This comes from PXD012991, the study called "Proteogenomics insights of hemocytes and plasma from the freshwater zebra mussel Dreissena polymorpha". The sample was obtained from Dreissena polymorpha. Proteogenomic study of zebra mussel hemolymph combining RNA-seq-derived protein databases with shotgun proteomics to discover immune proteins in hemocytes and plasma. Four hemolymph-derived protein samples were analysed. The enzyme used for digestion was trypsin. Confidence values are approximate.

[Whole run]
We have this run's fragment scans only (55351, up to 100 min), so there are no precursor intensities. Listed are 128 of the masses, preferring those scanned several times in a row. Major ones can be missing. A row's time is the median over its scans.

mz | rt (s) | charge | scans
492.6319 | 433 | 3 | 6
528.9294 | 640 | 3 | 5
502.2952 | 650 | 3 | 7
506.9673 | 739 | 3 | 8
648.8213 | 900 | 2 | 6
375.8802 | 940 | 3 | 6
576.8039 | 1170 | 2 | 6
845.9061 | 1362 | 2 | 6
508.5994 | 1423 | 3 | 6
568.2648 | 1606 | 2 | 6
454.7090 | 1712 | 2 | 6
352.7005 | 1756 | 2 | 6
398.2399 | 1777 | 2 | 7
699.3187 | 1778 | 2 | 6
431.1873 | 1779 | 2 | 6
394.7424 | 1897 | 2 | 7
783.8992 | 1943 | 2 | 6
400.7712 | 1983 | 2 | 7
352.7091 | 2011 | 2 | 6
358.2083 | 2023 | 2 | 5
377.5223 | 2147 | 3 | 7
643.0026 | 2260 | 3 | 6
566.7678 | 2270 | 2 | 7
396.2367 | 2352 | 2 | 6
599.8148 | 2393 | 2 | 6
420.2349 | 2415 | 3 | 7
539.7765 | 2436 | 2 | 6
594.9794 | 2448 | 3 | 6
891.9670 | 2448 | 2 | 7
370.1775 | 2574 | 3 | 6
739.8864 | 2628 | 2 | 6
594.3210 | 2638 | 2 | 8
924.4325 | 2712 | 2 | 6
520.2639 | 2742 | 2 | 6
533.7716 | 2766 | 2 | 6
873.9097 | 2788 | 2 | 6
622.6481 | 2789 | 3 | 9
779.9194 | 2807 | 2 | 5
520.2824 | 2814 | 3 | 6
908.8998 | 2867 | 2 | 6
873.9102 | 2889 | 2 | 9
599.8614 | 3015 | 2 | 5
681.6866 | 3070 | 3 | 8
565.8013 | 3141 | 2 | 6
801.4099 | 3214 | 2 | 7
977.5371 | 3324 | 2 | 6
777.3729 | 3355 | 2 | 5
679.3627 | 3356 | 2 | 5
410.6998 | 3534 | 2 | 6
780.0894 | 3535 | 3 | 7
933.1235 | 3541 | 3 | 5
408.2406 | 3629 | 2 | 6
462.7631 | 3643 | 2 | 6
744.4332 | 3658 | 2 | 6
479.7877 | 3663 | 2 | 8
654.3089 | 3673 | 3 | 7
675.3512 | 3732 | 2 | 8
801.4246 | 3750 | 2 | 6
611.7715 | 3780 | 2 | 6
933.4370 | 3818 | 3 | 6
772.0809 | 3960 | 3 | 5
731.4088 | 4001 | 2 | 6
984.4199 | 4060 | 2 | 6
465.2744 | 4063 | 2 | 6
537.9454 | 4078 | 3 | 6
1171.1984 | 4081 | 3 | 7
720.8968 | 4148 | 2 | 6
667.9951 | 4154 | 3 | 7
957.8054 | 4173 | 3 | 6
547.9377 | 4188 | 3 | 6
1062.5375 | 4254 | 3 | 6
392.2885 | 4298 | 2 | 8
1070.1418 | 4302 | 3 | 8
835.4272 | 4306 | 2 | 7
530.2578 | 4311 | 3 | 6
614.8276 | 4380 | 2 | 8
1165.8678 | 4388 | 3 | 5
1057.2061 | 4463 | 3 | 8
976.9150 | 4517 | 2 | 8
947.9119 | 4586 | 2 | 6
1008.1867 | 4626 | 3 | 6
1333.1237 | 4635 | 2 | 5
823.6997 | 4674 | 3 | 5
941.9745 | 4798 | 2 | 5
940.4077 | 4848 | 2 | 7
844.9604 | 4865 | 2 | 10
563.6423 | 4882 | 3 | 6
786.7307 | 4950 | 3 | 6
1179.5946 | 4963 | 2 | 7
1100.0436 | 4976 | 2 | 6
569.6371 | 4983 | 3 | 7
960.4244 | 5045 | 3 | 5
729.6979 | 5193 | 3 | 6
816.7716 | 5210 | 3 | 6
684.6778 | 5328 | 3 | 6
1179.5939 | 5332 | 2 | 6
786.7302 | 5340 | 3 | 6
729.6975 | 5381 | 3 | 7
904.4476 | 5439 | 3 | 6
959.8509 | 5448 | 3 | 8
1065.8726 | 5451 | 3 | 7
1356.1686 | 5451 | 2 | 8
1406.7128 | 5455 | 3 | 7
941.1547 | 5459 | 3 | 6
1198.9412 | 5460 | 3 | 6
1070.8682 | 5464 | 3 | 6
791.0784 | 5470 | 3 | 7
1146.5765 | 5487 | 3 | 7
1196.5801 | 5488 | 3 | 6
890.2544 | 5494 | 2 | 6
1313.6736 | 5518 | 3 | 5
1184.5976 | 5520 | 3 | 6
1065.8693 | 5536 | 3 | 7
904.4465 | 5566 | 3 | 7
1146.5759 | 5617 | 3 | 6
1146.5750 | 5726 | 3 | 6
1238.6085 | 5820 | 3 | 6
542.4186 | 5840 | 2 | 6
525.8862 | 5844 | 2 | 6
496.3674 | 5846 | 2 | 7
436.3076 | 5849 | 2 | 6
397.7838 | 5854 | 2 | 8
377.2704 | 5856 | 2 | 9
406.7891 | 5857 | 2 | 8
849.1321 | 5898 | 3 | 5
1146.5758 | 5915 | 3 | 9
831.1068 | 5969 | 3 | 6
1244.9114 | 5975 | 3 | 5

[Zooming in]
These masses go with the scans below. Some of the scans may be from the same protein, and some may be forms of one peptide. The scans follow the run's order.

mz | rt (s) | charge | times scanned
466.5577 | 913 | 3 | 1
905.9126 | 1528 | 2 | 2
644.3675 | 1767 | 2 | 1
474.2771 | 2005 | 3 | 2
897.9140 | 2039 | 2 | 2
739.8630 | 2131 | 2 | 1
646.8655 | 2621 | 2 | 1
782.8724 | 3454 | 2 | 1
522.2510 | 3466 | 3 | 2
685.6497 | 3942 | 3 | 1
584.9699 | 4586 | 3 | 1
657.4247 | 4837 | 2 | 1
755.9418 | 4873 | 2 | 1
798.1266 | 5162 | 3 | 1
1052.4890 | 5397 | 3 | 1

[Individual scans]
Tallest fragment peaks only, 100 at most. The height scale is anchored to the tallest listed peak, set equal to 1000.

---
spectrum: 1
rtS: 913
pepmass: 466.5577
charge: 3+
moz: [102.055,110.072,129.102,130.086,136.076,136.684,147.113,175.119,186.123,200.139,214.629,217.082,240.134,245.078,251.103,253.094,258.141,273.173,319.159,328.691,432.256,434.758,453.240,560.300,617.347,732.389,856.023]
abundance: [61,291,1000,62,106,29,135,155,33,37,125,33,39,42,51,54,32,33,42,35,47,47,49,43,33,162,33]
Possible peptides: unidentified

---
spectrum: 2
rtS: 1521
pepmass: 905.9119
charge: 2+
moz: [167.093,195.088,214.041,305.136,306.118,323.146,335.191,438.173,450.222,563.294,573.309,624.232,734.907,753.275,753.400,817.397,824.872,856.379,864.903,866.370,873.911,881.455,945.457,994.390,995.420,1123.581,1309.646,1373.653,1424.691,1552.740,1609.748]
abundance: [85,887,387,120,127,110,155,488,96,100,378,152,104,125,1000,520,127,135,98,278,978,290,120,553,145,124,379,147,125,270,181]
Possible peptides:
1. HGQDGEELQPM[Oxidation]GGGQRV	0.99
Peak assignments: 573.31 [y6], 817.40 [y8], 945.46 [y9], 1373.65 [y13], 195.09 [b2], 323.15 [b3], 438.17 [b4], 624.23 [b6], 753.28 [b7], 866.37 [b8], 753.40 [y8-CH4SO], 881.46 [y9-CH4SO], 1123.58 [y11-CH4SO], 1309.65 [y13-CH4SO], 1552.74 [y15-CH4SO], 1609.75 [y16-CH4SO], 305.14 [b3-H2O], 306.12 [b3-NH3], 167.09 [a2], 873.91 [p-CH4SO^2]

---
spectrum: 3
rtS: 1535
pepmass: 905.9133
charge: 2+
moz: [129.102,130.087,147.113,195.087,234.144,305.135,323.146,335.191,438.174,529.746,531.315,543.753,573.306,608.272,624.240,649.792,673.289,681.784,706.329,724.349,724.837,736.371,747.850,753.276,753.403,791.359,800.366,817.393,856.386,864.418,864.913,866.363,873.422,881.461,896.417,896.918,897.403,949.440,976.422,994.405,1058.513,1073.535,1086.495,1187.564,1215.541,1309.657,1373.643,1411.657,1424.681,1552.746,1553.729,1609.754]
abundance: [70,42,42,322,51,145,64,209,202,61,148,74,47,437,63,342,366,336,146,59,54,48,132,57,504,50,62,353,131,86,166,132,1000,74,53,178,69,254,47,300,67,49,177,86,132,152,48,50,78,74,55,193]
Same precursor as scan 2 and at about the same time. Recurring here: scan 2's b3, b4, b6, b7, b8, y6, y8 and y13.
Possible peptides:
1. HGQDGEELQPM[Oxidation]GGGQRV	0.99
Peak assignments: 573.31 [y6], 817.39 [y8], 1187.56 [y11], 1373.64 [y13], 195.09 [b2], 323.15 [b3], 438.17 [b4], 624.24 [b6], 753.28 [b7], 866.36 [b8], 994.41 [b9], 753.40 [y8-CH4SO], 800.37 [y8-NH3], 881.46 [y9-CH4SO], 1609.75 [y16-CH4SO], 305.14 [b3-H2O], 976.42 [b9-H2O], 896.92 [p-H2O^2], 897.40 [p-NH3^2]

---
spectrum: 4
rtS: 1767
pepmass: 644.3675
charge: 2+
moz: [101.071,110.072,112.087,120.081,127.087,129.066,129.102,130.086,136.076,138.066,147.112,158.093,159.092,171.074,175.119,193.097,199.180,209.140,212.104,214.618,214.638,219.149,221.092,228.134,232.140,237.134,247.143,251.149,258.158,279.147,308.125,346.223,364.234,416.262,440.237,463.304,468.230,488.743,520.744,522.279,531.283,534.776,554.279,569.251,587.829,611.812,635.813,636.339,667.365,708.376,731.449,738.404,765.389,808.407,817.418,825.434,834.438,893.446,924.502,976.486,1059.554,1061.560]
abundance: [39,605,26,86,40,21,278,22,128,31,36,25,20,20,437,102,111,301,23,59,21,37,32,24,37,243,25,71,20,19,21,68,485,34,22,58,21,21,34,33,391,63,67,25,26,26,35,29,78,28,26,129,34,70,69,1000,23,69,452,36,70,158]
Possible peptides:
1. LIHVSALNAGHR	0.99
Peak assignments: 175.12 [y1], 440.24 [y4], 554.28 [y5], 667.37 [y6], 738.40 [y7], 825.43 [y8], 924.50 [y9], 1061.56 [y10], 531.28 [y10^2], 587.83 [y11^2], 364.23 [b3], 463.30 [b4], 158.09 [y1-NH3], 808.41 [y8-NH3], 522.28 [y10-H2O^2], 346.22 [b3-H2O], 199.18 [a2], 101.07 [internal AG-CO], 129.07 [internal AG], 209.14 [internal HV-CO], 228.13 [internal LN], 237.13 [internal HV], 251.15 [internal IH], 110.07 [immonium H], 112.09 [immonium R-NH3]

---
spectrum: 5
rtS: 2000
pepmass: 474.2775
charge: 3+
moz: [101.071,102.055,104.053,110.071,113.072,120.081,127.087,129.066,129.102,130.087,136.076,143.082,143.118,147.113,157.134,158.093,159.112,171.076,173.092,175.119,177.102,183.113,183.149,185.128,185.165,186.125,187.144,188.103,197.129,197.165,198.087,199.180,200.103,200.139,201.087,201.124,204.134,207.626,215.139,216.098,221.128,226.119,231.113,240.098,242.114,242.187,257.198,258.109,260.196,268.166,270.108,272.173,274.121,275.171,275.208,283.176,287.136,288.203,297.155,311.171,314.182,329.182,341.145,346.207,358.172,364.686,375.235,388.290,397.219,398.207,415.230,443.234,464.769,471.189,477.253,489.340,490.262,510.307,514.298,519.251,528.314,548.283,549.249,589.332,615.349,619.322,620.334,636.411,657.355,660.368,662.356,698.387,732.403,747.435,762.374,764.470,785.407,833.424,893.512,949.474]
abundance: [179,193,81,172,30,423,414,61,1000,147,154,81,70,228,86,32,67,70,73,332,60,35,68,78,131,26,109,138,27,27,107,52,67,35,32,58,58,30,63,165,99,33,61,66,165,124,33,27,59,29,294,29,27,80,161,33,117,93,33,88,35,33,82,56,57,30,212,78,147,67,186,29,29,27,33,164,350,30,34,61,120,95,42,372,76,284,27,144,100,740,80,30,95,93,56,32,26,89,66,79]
Possible peptides:
1. KANTLEQFTLKK	0.99
Peak assignments: 147.11 [y1], 275.21 [y2], 388.29 [y3], 489.34 [y4], 636.41 [y5], 764.47 [y6], 893.51 [y7], 200.14 [b2], 314.18 [b3], 415.23 [b4], 528.31 [b5], 657.36 [b6], 329.18 [b6^2], 129.10 [y1-H2O], 130.09 [y1-NH3], 257.20 [y2-H2O], 747.44 [y6-NH3], 183.11 [b2-NH3], 297.16 [b3-NH3], 397.22 [b4-H2O], 398.21 [b4-NH3], 510.31 [b5-H2O], 287.14 [internal ANT], 101.07 [immonium Q], 102.06 [immonium E], 120.08 [immonium F]

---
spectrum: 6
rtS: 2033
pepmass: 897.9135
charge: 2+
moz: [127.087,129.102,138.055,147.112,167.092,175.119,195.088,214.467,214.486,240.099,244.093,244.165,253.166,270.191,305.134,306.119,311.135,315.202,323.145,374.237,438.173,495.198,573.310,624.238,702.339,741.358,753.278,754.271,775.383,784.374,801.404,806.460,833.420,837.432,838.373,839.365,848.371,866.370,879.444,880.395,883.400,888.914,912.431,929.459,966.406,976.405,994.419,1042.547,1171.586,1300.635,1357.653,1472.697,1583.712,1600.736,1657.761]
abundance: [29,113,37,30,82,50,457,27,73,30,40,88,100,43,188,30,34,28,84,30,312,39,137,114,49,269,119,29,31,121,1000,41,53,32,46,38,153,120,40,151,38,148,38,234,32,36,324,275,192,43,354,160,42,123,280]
Against scan 2, this peptide measures about 16.00 Da lighter. Recurring here: that scan's b2, b3, b4, b6, b7, b8 and y6. Moved by the same mass: scan 2's y8 to 801.40, y9 to 929.46, y13 to 1357.65.
Possible peptides:
1. HGQDGEELQPMGGGQRV	0.99
Peak assignments: 573.31 [y6], 801.40 [y8], 929.46 [y9], 1042.55 [y10], 1171.59 [y11], 1300.64 [y12], 1357.65 [y13], 1472.70 [y14], 1600.74 [y15], 1657.76 [y16], 195.09 [b2], 323.15 [b3], 438.17 [b4], 495.20 [b5], 624.24 [b6], 753.28 [b7], 866.37 [b8], 994.42 [b9], 839.37 [b16^2], 784.37 [y8-NH3], 912.43 [y9-NH3], 1583.71 [y15-NH3], 305.13 [b3-H2O], 306.12 [b3-NH3], 976.41 [b9-H2O], 167.09 [a2], 838.37 [a8], 888.91 [p-H2O^2], 244.09 [internal QD]

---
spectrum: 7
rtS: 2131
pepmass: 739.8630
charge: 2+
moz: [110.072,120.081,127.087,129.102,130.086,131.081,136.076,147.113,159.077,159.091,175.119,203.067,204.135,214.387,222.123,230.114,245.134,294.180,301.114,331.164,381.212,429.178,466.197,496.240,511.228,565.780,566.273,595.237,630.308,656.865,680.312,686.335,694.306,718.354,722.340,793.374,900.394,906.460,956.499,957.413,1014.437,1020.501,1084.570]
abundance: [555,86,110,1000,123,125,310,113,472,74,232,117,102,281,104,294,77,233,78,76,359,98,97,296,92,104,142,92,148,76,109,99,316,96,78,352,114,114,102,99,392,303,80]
Possible peptides:
1. SAATQNLVVEM[Oxidation]DGK	0.99
Peak assignments: 147.11 [y1], 204.14 [y2], 466.20 [y4], 595.24 [y5], 694.31 [y6], 793.37 [y7], 906.46 [y8], 1020.50 [y9], 159.08 [b2], 230.11 [b3], 331.16 [b4], 129.10 [y1-H2O], 130.09 [y1-NH3], 630.31 [y6-CH4SO], 956.50 [y9-CH4SO], 1084.57 [y10-CH4SO], 565.78 [y10-H2O^2], 566.27 [y10-NH3^2], 131.08 [a2]

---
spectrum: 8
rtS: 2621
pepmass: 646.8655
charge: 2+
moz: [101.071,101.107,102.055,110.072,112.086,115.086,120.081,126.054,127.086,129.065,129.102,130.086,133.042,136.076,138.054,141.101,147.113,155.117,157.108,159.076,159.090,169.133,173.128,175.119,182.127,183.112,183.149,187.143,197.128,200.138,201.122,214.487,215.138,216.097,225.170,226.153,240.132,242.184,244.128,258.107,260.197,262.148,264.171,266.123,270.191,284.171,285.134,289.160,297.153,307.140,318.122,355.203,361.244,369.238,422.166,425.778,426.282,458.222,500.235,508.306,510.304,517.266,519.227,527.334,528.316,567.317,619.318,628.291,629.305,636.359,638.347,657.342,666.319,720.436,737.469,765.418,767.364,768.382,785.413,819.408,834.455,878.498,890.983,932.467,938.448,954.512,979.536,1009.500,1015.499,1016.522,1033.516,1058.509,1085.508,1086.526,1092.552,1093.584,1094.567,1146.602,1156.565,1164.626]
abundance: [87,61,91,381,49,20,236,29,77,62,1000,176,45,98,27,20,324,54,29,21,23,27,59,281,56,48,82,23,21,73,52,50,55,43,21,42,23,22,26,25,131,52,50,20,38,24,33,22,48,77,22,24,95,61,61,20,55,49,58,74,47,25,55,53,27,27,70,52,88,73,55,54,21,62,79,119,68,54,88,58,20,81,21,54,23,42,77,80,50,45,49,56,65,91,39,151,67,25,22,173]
Compared with scan 5, this peptide measures about 128.09 Da lighter. The peaks in common include that scan's b2, b5 and y1. Moved by the same mass: scan 5's y3 to 260.20 (y2 here), y4 to 361.24 (y3 here), y5 to 508.31 (y4 here), y7 to 765.42 (y6 here).
Possible peptides:
1. KANTLEQFTLK	0.99
Peak assignments: 147.11 [y1], 260.20 [y2], 361.24 [y3], 508.31 [y4], 636.36 [y5], 765.42 [y6], 878.50 [y7], 979.54 [y8], 1093.58 [y9], 1164.63 [y10], 200.14 [b2], 528.32 [b5], 785.41 [b7], 932.47 [b8], 1033.52 [b9], 517.27 [b9^2], 1146.60 [b10], 129.10 [y1-H2O], 130.09 [y1-NH3], 242.18 [y2-H2O], 182.13 [b2-H2O], 183.11 [b2-NH3], 297.15 [b3-NH3], 510.30 [b5-H2O], 768.38 [b7-NH3], 1016.52 [b9-NH3], 101.11 [a1], 638.35 [p-NH3^2], 458.22 [internal NTLE], 101.07 [immonium Q], 102.06 [immonium E], 120.08 [immonium F]

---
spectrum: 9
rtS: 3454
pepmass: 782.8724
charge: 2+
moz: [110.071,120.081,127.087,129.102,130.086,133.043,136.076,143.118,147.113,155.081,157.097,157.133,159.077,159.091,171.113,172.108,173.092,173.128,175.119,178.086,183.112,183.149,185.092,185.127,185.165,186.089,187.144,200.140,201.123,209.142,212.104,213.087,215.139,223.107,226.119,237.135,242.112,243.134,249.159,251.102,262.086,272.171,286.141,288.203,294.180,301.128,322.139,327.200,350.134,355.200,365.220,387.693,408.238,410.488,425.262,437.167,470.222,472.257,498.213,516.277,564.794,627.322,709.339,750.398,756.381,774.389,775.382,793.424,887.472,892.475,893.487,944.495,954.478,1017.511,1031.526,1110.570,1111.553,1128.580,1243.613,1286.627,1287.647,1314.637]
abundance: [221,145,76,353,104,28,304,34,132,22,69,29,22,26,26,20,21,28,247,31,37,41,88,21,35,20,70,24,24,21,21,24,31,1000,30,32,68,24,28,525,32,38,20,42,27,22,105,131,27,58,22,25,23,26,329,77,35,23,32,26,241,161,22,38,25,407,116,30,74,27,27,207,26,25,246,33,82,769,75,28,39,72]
Possible peptides:
1. SYADPSGIFSDHIR	0.99
Peak assignments: 175.12 [y1], 288.20 [y2], 425.26 [y3], 627.32 [y5], 774.39 [y6], 887.47 [y7], 944.50 [y8], 1031.53 [y9], 1128.58 [y10], 564.79 [y10^2], 1243.61 [y11], 1314.64 [y12], 251.10 [b2], 322.14 [b3], 437.17 [b4], 408.24 [y3-NH3], 756.38 [y6-H2O], 1110.57 [y10-H2O], 1111.55 [y10-NH3], 223.11 [a2], 143.12 [internal GI-CO], 157.10 [internal PS-CO], 171.11 [internal GI], 185.09 [internal PS], 213.09 [internal DP], 242.11 [internal PSG], 350.13 [internal YAD], 355.20 [internal PSGI], 110.07 [immonium H], 120.08 [immonium F], 136.08 [immonium Y]

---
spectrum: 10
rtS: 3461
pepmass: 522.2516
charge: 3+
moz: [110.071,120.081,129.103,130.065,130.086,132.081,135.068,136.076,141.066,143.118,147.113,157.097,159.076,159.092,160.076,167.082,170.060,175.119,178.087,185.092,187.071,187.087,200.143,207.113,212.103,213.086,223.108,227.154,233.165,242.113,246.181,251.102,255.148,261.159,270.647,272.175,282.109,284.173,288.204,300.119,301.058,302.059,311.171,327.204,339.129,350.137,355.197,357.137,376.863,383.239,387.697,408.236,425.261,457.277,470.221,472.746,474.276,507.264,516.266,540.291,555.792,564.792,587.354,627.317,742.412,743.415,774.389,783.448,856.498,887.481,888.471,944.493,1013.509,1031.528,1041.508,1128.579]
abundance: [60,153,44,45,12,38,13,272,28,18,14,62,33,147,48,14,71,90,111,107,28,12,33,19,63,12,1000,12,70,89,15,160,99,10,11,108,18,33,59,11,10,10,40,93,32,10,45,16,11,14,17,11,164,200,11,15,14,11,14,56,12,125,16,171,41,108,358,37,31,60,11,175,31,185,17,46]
The same neutral mass as scan 9, at another charge and at about the same time. The peaks in common include scan 9's y2, y3, y5, y6, y8, y9, y10 and y10^2.
Possible peptides:
1. SYADPSGIFSDHIR	0.99
Peak assignments: 175.12 [y1], 288.20 [y2], 425.26 [y3], 540.29 [y4], 270.65 [y4^2], 627.32 [y5], 774.39 [y6], 387.70 [y6^2], 944.49 [y8], 472.75 [y8^2], 1031.53 [y9], 516.27 [y9^2], 1128.58 [y10], 564.79 [y10^2], 251.10 [b2], 408.24 [y3-NH3], 1013.51 [y9-H2O], 507.26 [y9-H2O^2], 555.79 [y10-H2O^2], 223.11 [a2], 157.10 [internal PS-CO], 159.08 [internal AD-CO], 167.08 [internal PS-H2O], 185.09 [internal PS], 187.07 [internal AD], 213.09 [internal DP], 233.17 [internal IF-CO], 242.11 [internal PSG], 261.16 [internal IF], 282.11 [internal DPS-H2O], 300.12 [internal DPS], 350.14 [internal YAD], 355.20 [internal PSGI], 357.14 [internal DPSG], 110.07 [immonium H], 120.08 [immonium F], 136.08 [immonium Y]

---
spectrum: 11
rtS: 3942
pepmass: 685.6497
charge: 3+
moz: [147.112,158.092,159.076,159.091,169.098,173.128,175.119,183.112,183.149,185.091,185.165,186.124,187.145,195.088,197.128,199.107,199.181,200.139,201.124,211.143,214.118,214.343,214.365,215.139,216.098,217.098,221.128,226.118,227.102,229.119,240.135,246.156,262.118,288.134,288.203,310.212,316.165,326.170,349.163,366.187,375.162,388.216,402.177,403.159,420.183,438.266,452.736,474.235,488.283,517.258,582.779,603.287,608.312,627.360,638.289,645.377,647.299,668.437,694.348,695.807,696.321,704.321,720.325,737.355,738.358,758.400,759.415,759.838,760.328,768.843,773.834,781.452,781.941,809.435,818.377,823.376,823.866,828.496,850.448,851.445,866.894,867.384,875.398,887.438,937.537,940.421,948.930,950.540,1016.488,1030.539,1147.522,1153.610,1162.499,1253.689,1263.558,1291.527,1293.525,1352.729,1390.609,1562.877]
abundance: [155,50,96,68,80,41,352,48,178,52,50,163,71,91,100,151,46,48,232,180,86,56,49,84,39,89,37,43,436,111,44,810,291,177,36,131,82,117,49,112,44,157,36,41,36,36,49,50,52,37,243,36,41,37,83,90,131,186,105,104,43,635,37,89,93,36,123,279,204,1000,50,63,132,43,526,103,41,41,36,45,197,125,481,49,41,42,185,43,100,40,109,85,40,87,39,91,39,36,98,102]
Possible peptides:
1. GTFNVENEMEEMRIEAR	0.99
Peak assignments: 175.12 [y1], 246.16 [y2], 488.28 [y4], 388.22 [y6^2], 452.74 [y7^2], 517.26 [y8^2], 582.78 [y9^2], 647.30 [y10^2], 704.32 [y11^2], 768.84 [y12^2], 818.38 [y13^2], 875.40 [y14^2], 948.93 [y15^2], 159.08 [b2], 420.18 [b4], 158.09 [y1-NH3], 627.36 [y5-NH3], 758.40 [y6-NH3], 887.44 [y7-NH3], 1016.49 [y8-NH3], 1147.52 [y9-NH3], 638.29 [y10-H2O^2], 1390.61 [y11-NH3], 695.81 [y11-NH3^2], 759.84 [y12-H2O^2], 760.33 [y12-NH3^2], 940.42 [y15-NH3^2], 288.13 [b3-H2O], 402.18 [b4-H2O], 403.16 [b4-NH3], 186.12 [internal NV-CO], 201.12 [internal VE-CO], 214.12 [internal NV], 229.12 [internal VE], 262.12 [internal FN]

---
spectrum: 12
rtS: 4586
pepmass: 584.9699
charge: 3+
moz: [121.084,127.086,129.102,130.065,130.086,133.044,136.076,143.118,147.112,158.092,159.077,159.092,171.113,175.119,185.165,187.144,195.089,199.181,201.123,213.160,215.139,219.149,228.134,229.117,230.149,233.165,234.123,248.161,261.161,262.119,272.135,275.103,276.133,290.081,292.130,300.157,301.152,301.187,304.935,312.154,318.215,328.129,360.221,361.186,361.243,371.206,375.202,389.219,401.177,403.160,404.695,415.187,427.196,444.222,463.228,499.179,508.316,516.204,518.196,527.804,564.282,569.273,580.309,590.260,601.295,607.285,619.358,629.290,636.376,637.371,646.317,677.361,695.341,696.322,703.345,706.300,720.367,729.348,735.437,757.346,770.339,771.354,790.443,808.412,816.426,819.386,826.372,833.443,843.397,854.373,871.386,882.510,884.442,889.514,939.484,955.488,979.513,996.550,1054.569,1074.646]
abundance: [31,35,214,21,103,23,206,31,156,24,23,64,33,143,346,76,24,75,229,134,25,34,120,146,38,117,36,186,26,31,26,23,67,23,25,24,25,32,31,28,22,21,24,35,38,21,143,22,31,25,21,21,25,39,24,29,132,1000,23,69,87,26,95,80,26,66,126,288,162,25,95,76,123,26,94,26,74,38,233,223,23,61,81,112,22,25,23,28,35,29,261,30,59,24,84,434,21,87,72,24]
Possible peptides:
1. RDEDIQNFVQFITK	0.99
Peak assignments: 147.11 [y1], 248.16 [y2], 361.24 [y3], 508.32 [y4], 636.38 [y5], 735.44 [y6], 882.51 [y7], 996.55 [y8], 619.36 [y10^2], 272.14 [b2], 401.18 [b3], 516.20 [b4], 629.29 [b5], 757.35 [b6], 871.39 [b7], 129.10 [y1-H2O], 130.09 [y1-NH3], 230.15 [y2-H2O], 979.51 [y8-NH3], 499.18 [b4-NH3], 854.37 [b7-NH3], 427.20 [b7-H2O^2], 601.30 [a5], 729.35 [a6], 843.40 [a7], 361.19 [internal NFV], 375.20 [internal FVQ], 389.22 [internal QFI]

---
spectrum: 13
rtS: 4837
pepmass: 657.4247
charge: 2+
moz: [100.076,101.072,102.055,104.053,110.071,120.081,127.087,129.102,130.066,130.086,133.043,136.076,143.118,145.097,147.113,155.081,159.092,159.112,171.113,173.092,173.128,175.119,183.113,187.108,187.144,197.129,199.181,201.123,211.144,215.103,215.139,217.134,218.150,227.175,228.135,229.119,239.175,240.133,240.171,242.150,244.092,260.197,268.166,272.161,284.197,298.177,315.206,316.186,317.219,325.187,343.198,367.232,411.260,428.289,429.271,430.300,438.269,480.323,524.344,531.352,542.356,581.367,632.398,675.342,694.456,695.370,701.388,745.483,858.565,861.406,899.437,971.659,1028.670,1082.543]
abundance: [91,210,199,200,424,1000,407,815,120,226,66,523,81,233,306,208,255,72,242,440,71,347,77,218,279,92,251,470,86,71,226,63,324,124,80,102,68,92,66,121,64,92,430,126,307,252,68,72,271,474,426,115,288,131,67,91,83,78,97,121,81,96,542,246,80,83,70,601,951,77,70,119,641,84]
Possible peptides:
1. ATIGILITTIVAK	0.99
Peak assignments: 147.11 [y1], 218.15 [y2], 317.22 [y3], 430.30 [y4], 531.35 [y5], 632.40 [y6], 745.48 [y7], 858.57 [y8], 971.66 [y9], 1028.67 [y10], 173.09 [b2], 343.20 [b4], 129.10 [y1-H2O], 130.09 [y1-NH3], 201.12 [y2-NH3], 155.08 [b2-H2O], 268.17 [b3-H2O], 325.19 [b4-H2O], 438.27 [b5-H2O], 145.10 [a2], 143.12 [internal IG-CO], 171.11 [internal IG], 187.14 [internal TI-CO], 197.13 [internal TI-H2O], 199.18 [internal IL-CO], 215.14 [internal TI], 227.18 [internal IL], 272.16 [internal TIG], 284.20 [internal IGI], 298.18 [internal ITT-H2O], 316.19 [internal ITT], 429.27 [internal LITT]

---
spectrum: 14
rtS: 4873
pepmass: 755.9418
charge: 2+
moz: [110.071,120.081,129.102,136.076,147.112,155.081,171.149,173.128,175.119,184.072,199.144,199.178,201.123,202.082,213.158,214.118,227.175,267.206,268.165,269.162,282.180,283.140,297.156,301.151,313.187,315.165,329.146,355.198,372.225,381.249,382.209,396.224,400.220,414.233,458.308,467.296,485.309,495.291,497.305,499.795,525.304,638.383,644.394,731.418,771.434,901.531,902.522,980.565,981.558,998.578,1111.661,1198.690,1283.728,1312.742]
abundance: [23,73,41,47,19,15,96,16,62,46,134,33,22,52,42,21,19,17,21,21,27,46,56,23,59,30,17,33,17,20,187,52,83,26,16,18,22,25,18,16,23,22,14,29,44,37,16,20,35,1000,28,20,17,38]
Possible peptides:
1. VVNSIPGLSGLIWR	0.99
Peak assignments: 175.12 [y1], 644.39 [y5], 731.42 [y6], 901.53 [y8], 998.58 [y9], 499.80 [y9^2], 1111.66 [y10], 1198.69 [y11], 1312.74 [y12], 199.14 [b2], 313.19 [b3], 400.22 [b4], 980.57 [y9-H2O], 981.56 [y9-NH3], 382.21 [b4-H2O], 495.29 [b5-H2O], 171.15 [a2], 372.23 [a4], 155.08 [internal PG], 173.13 [internal SI-CO], 184.07 [internal NS-H2O], 201.12 [internal SI], 202.08 [internal NS], 214.12 [internal VN], 227.18 [internal LI], 268.17 [internal IPG], 283.14 [internal VNS-H2O], 297.16 [internal NSI-H2O], 301.15 [internal VNS], 315.17 [internal NSI], 355.20 [internal SIPG], 381.25 [internal IPGL], 414.23 [internal VNSI], 525.30 [internal PGLSGL]

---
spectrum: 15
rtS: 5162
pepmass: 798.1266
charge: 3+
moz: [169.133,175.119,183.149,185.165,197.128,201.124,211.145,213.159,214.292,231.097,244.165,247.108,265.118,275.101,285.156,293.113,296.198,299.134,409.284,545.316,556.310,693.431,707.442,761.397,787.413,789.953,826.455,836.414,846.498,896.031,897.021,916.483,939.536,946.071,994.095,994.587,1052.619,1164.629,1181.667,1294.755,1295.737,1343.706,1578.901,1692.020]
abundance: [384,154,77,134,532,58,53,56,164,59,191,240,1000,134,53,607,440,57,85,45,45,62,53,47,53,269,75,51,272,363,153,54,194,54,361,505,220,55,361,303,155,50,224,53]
Possible peptides:
1. EYIPVVLGNLIEIINRPNTPK	0.99
Peak assignments: 244.17 [y2], 556.31 [y5], 826.46 [y7], 939.54 [y8], 1052.62 [y9], 1181.67 [y10], 1294.76 [y11], 1578.90 [y14], 789.95 [y14^2], 846.50 [y15^2], 896.03 [y16^2], 994.10 [y18^2], 293.11 [b2], 1164.63 [y10-NH3], 275.10 [b2-H2O], 265.12 [a2], 169.13 [internal PV-CO], 183.15 [internal IP-CO], 185.17 [internal VL-CO], 197.13 [internal PV], 211.15 [internal IP], 213.16 [internal VL], 285.16 [internal LGN], 296.20 [internal PVV], 409.28 [internal IPVV]

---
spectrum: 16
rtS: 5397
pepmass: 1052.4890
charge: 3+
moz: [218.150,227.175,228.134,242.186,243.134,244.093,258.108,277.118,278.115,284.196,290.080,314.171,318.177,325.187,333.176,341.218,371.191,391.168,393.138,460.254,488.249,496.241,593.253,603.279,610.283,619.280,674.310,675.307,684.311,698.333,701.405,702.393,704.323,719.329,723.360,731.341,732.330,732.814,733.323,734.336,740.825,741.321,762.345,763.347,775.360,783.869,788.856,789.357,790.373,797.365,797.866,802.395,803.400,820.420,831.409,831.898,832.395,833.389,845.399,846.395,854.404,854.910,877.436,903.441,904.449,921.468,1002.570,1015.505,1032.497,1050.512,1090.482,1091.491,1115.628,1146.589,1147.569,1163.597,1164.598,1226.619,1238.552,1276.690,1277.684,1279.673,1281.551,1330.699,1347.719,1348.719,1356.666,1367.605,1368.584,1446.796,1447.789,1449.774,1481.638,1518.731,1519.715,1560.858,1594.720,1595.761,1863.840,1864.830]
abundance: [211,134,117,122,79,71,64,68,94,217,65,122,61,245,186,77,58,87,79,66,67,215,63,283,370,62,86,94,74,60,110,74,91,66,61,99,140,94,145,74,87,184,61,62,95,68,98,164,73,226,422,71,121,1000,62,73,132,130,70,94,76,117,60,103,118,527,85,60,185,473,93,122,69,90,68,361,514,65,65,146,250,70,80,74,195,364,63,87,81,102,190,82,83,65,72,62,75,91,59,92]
Possible peptides: unknown

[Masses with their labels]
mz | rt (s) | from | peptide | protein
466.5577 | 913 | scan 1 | unassigned | -
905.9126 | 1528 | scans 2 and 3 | HGQDGEELQPM[Oxidation]GGGQRV | Major facilitator superfamily (MFS) profile domain-containing protein (A0A9D4R0J4)
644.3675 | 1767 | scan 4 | LIHVSALNAGHR | NADH dehydrogenase [ubiquinone] 1 alpha subcomplex subunit 9, mitochondrial (A0A9D4N7I3)
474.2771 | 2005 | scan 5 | KANTLEQFTLKK | Major facilitator superfamily (MFS) profile domain-containing protein (A0A9D4R0J4)
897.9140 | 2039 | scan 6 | HGQDGEELQPMGGGQRV | Major facilitator superfamily (MFS) profile domain-containing protein (A0A9D4R0J4)
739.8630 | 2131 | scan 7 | SAATQNLVVEM[Oxidation]DGK | Enoyl-CoA delta isomerase 1, mitochondrial (A0A9D4LPG3)
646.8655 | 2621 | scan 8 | KANTLEQFTLK | Major facilitator superfamily (MFS) profile domain-containing protein (A0A9D4R0J4)
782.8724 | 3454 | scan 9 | SYADPSGIFSDHIR | NADH dehydrogenase [ubiquinone] 1 alpha subcomplex subunit 9, mitochondrial (A0A9D4N7I3)
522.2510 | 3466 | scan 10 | SYADPSGIFSDHIR | NADH dehydrogenase [ubiquinone] 1 alpha subcomplex subunit 9, mitochondrial (A0A9D4N7I3)
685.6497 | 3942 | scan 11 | GTFNVENEMEEMRIEAR | Major facilitator superfamily (MFS) profile domain-containing protein (A0A9D4R0J4)
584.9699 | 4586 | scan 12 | RDEDIQNFVQFITK | Enoyl-CoA delta isomerase 1, mitochondrial (A0A9D4LPG3)
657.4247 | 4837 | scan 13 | ATIGILITTIVAK | Importin N-terminal domain-containing protein (A0A9D3Y6T4)
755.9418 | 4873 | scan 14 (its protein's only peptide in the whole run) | VVNSIPGLSGLIWR | Cytochrome b-c1 complex subunit 7 (A0A9D3Z7V0) (rests on one peptide)
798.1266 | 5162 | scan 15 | EYIPVVLGNLIEIINRPNTPK | Importin N-terminal domain-containing protein (A0A9D3Y6T4)
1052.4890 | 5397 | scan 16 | unassigned | -

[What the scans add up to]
- Scans 2, 3, 5, 6, 8 and 11: 4 peptides of Major facilitator superfamily (MFS) profile domain-containing protein (DPMN_092020, A0A9D4R0J4). These scans cover residues 295-323 and 548-564 of its 564 residues.
- Scans 4, 9 and 10: 2 peptides of NADH dehydrogenase [ubiquinone] 1 alpha subcomplex subunit 9, mitochondrial (DPMN_015307, A0A9D4N7I3). These scans cover residues 152-163 and 367-380 of its 398 residues.
- Scans 7 and 12: 2 peptides of Enoyl-CoA delta isomerase 1, mitochondrial (DPMN_024506, A0A9D4LPG3). These scans cover residues 29-42 and 256-269 of its 289 residues.
- Scans 13 and 15: 2 peptides of Importin N-terminal domain-containing protein (DPMN_081712, A0A9D3Y6T4). These scans cover residues 106-118 and 748-768 of its 922 residues.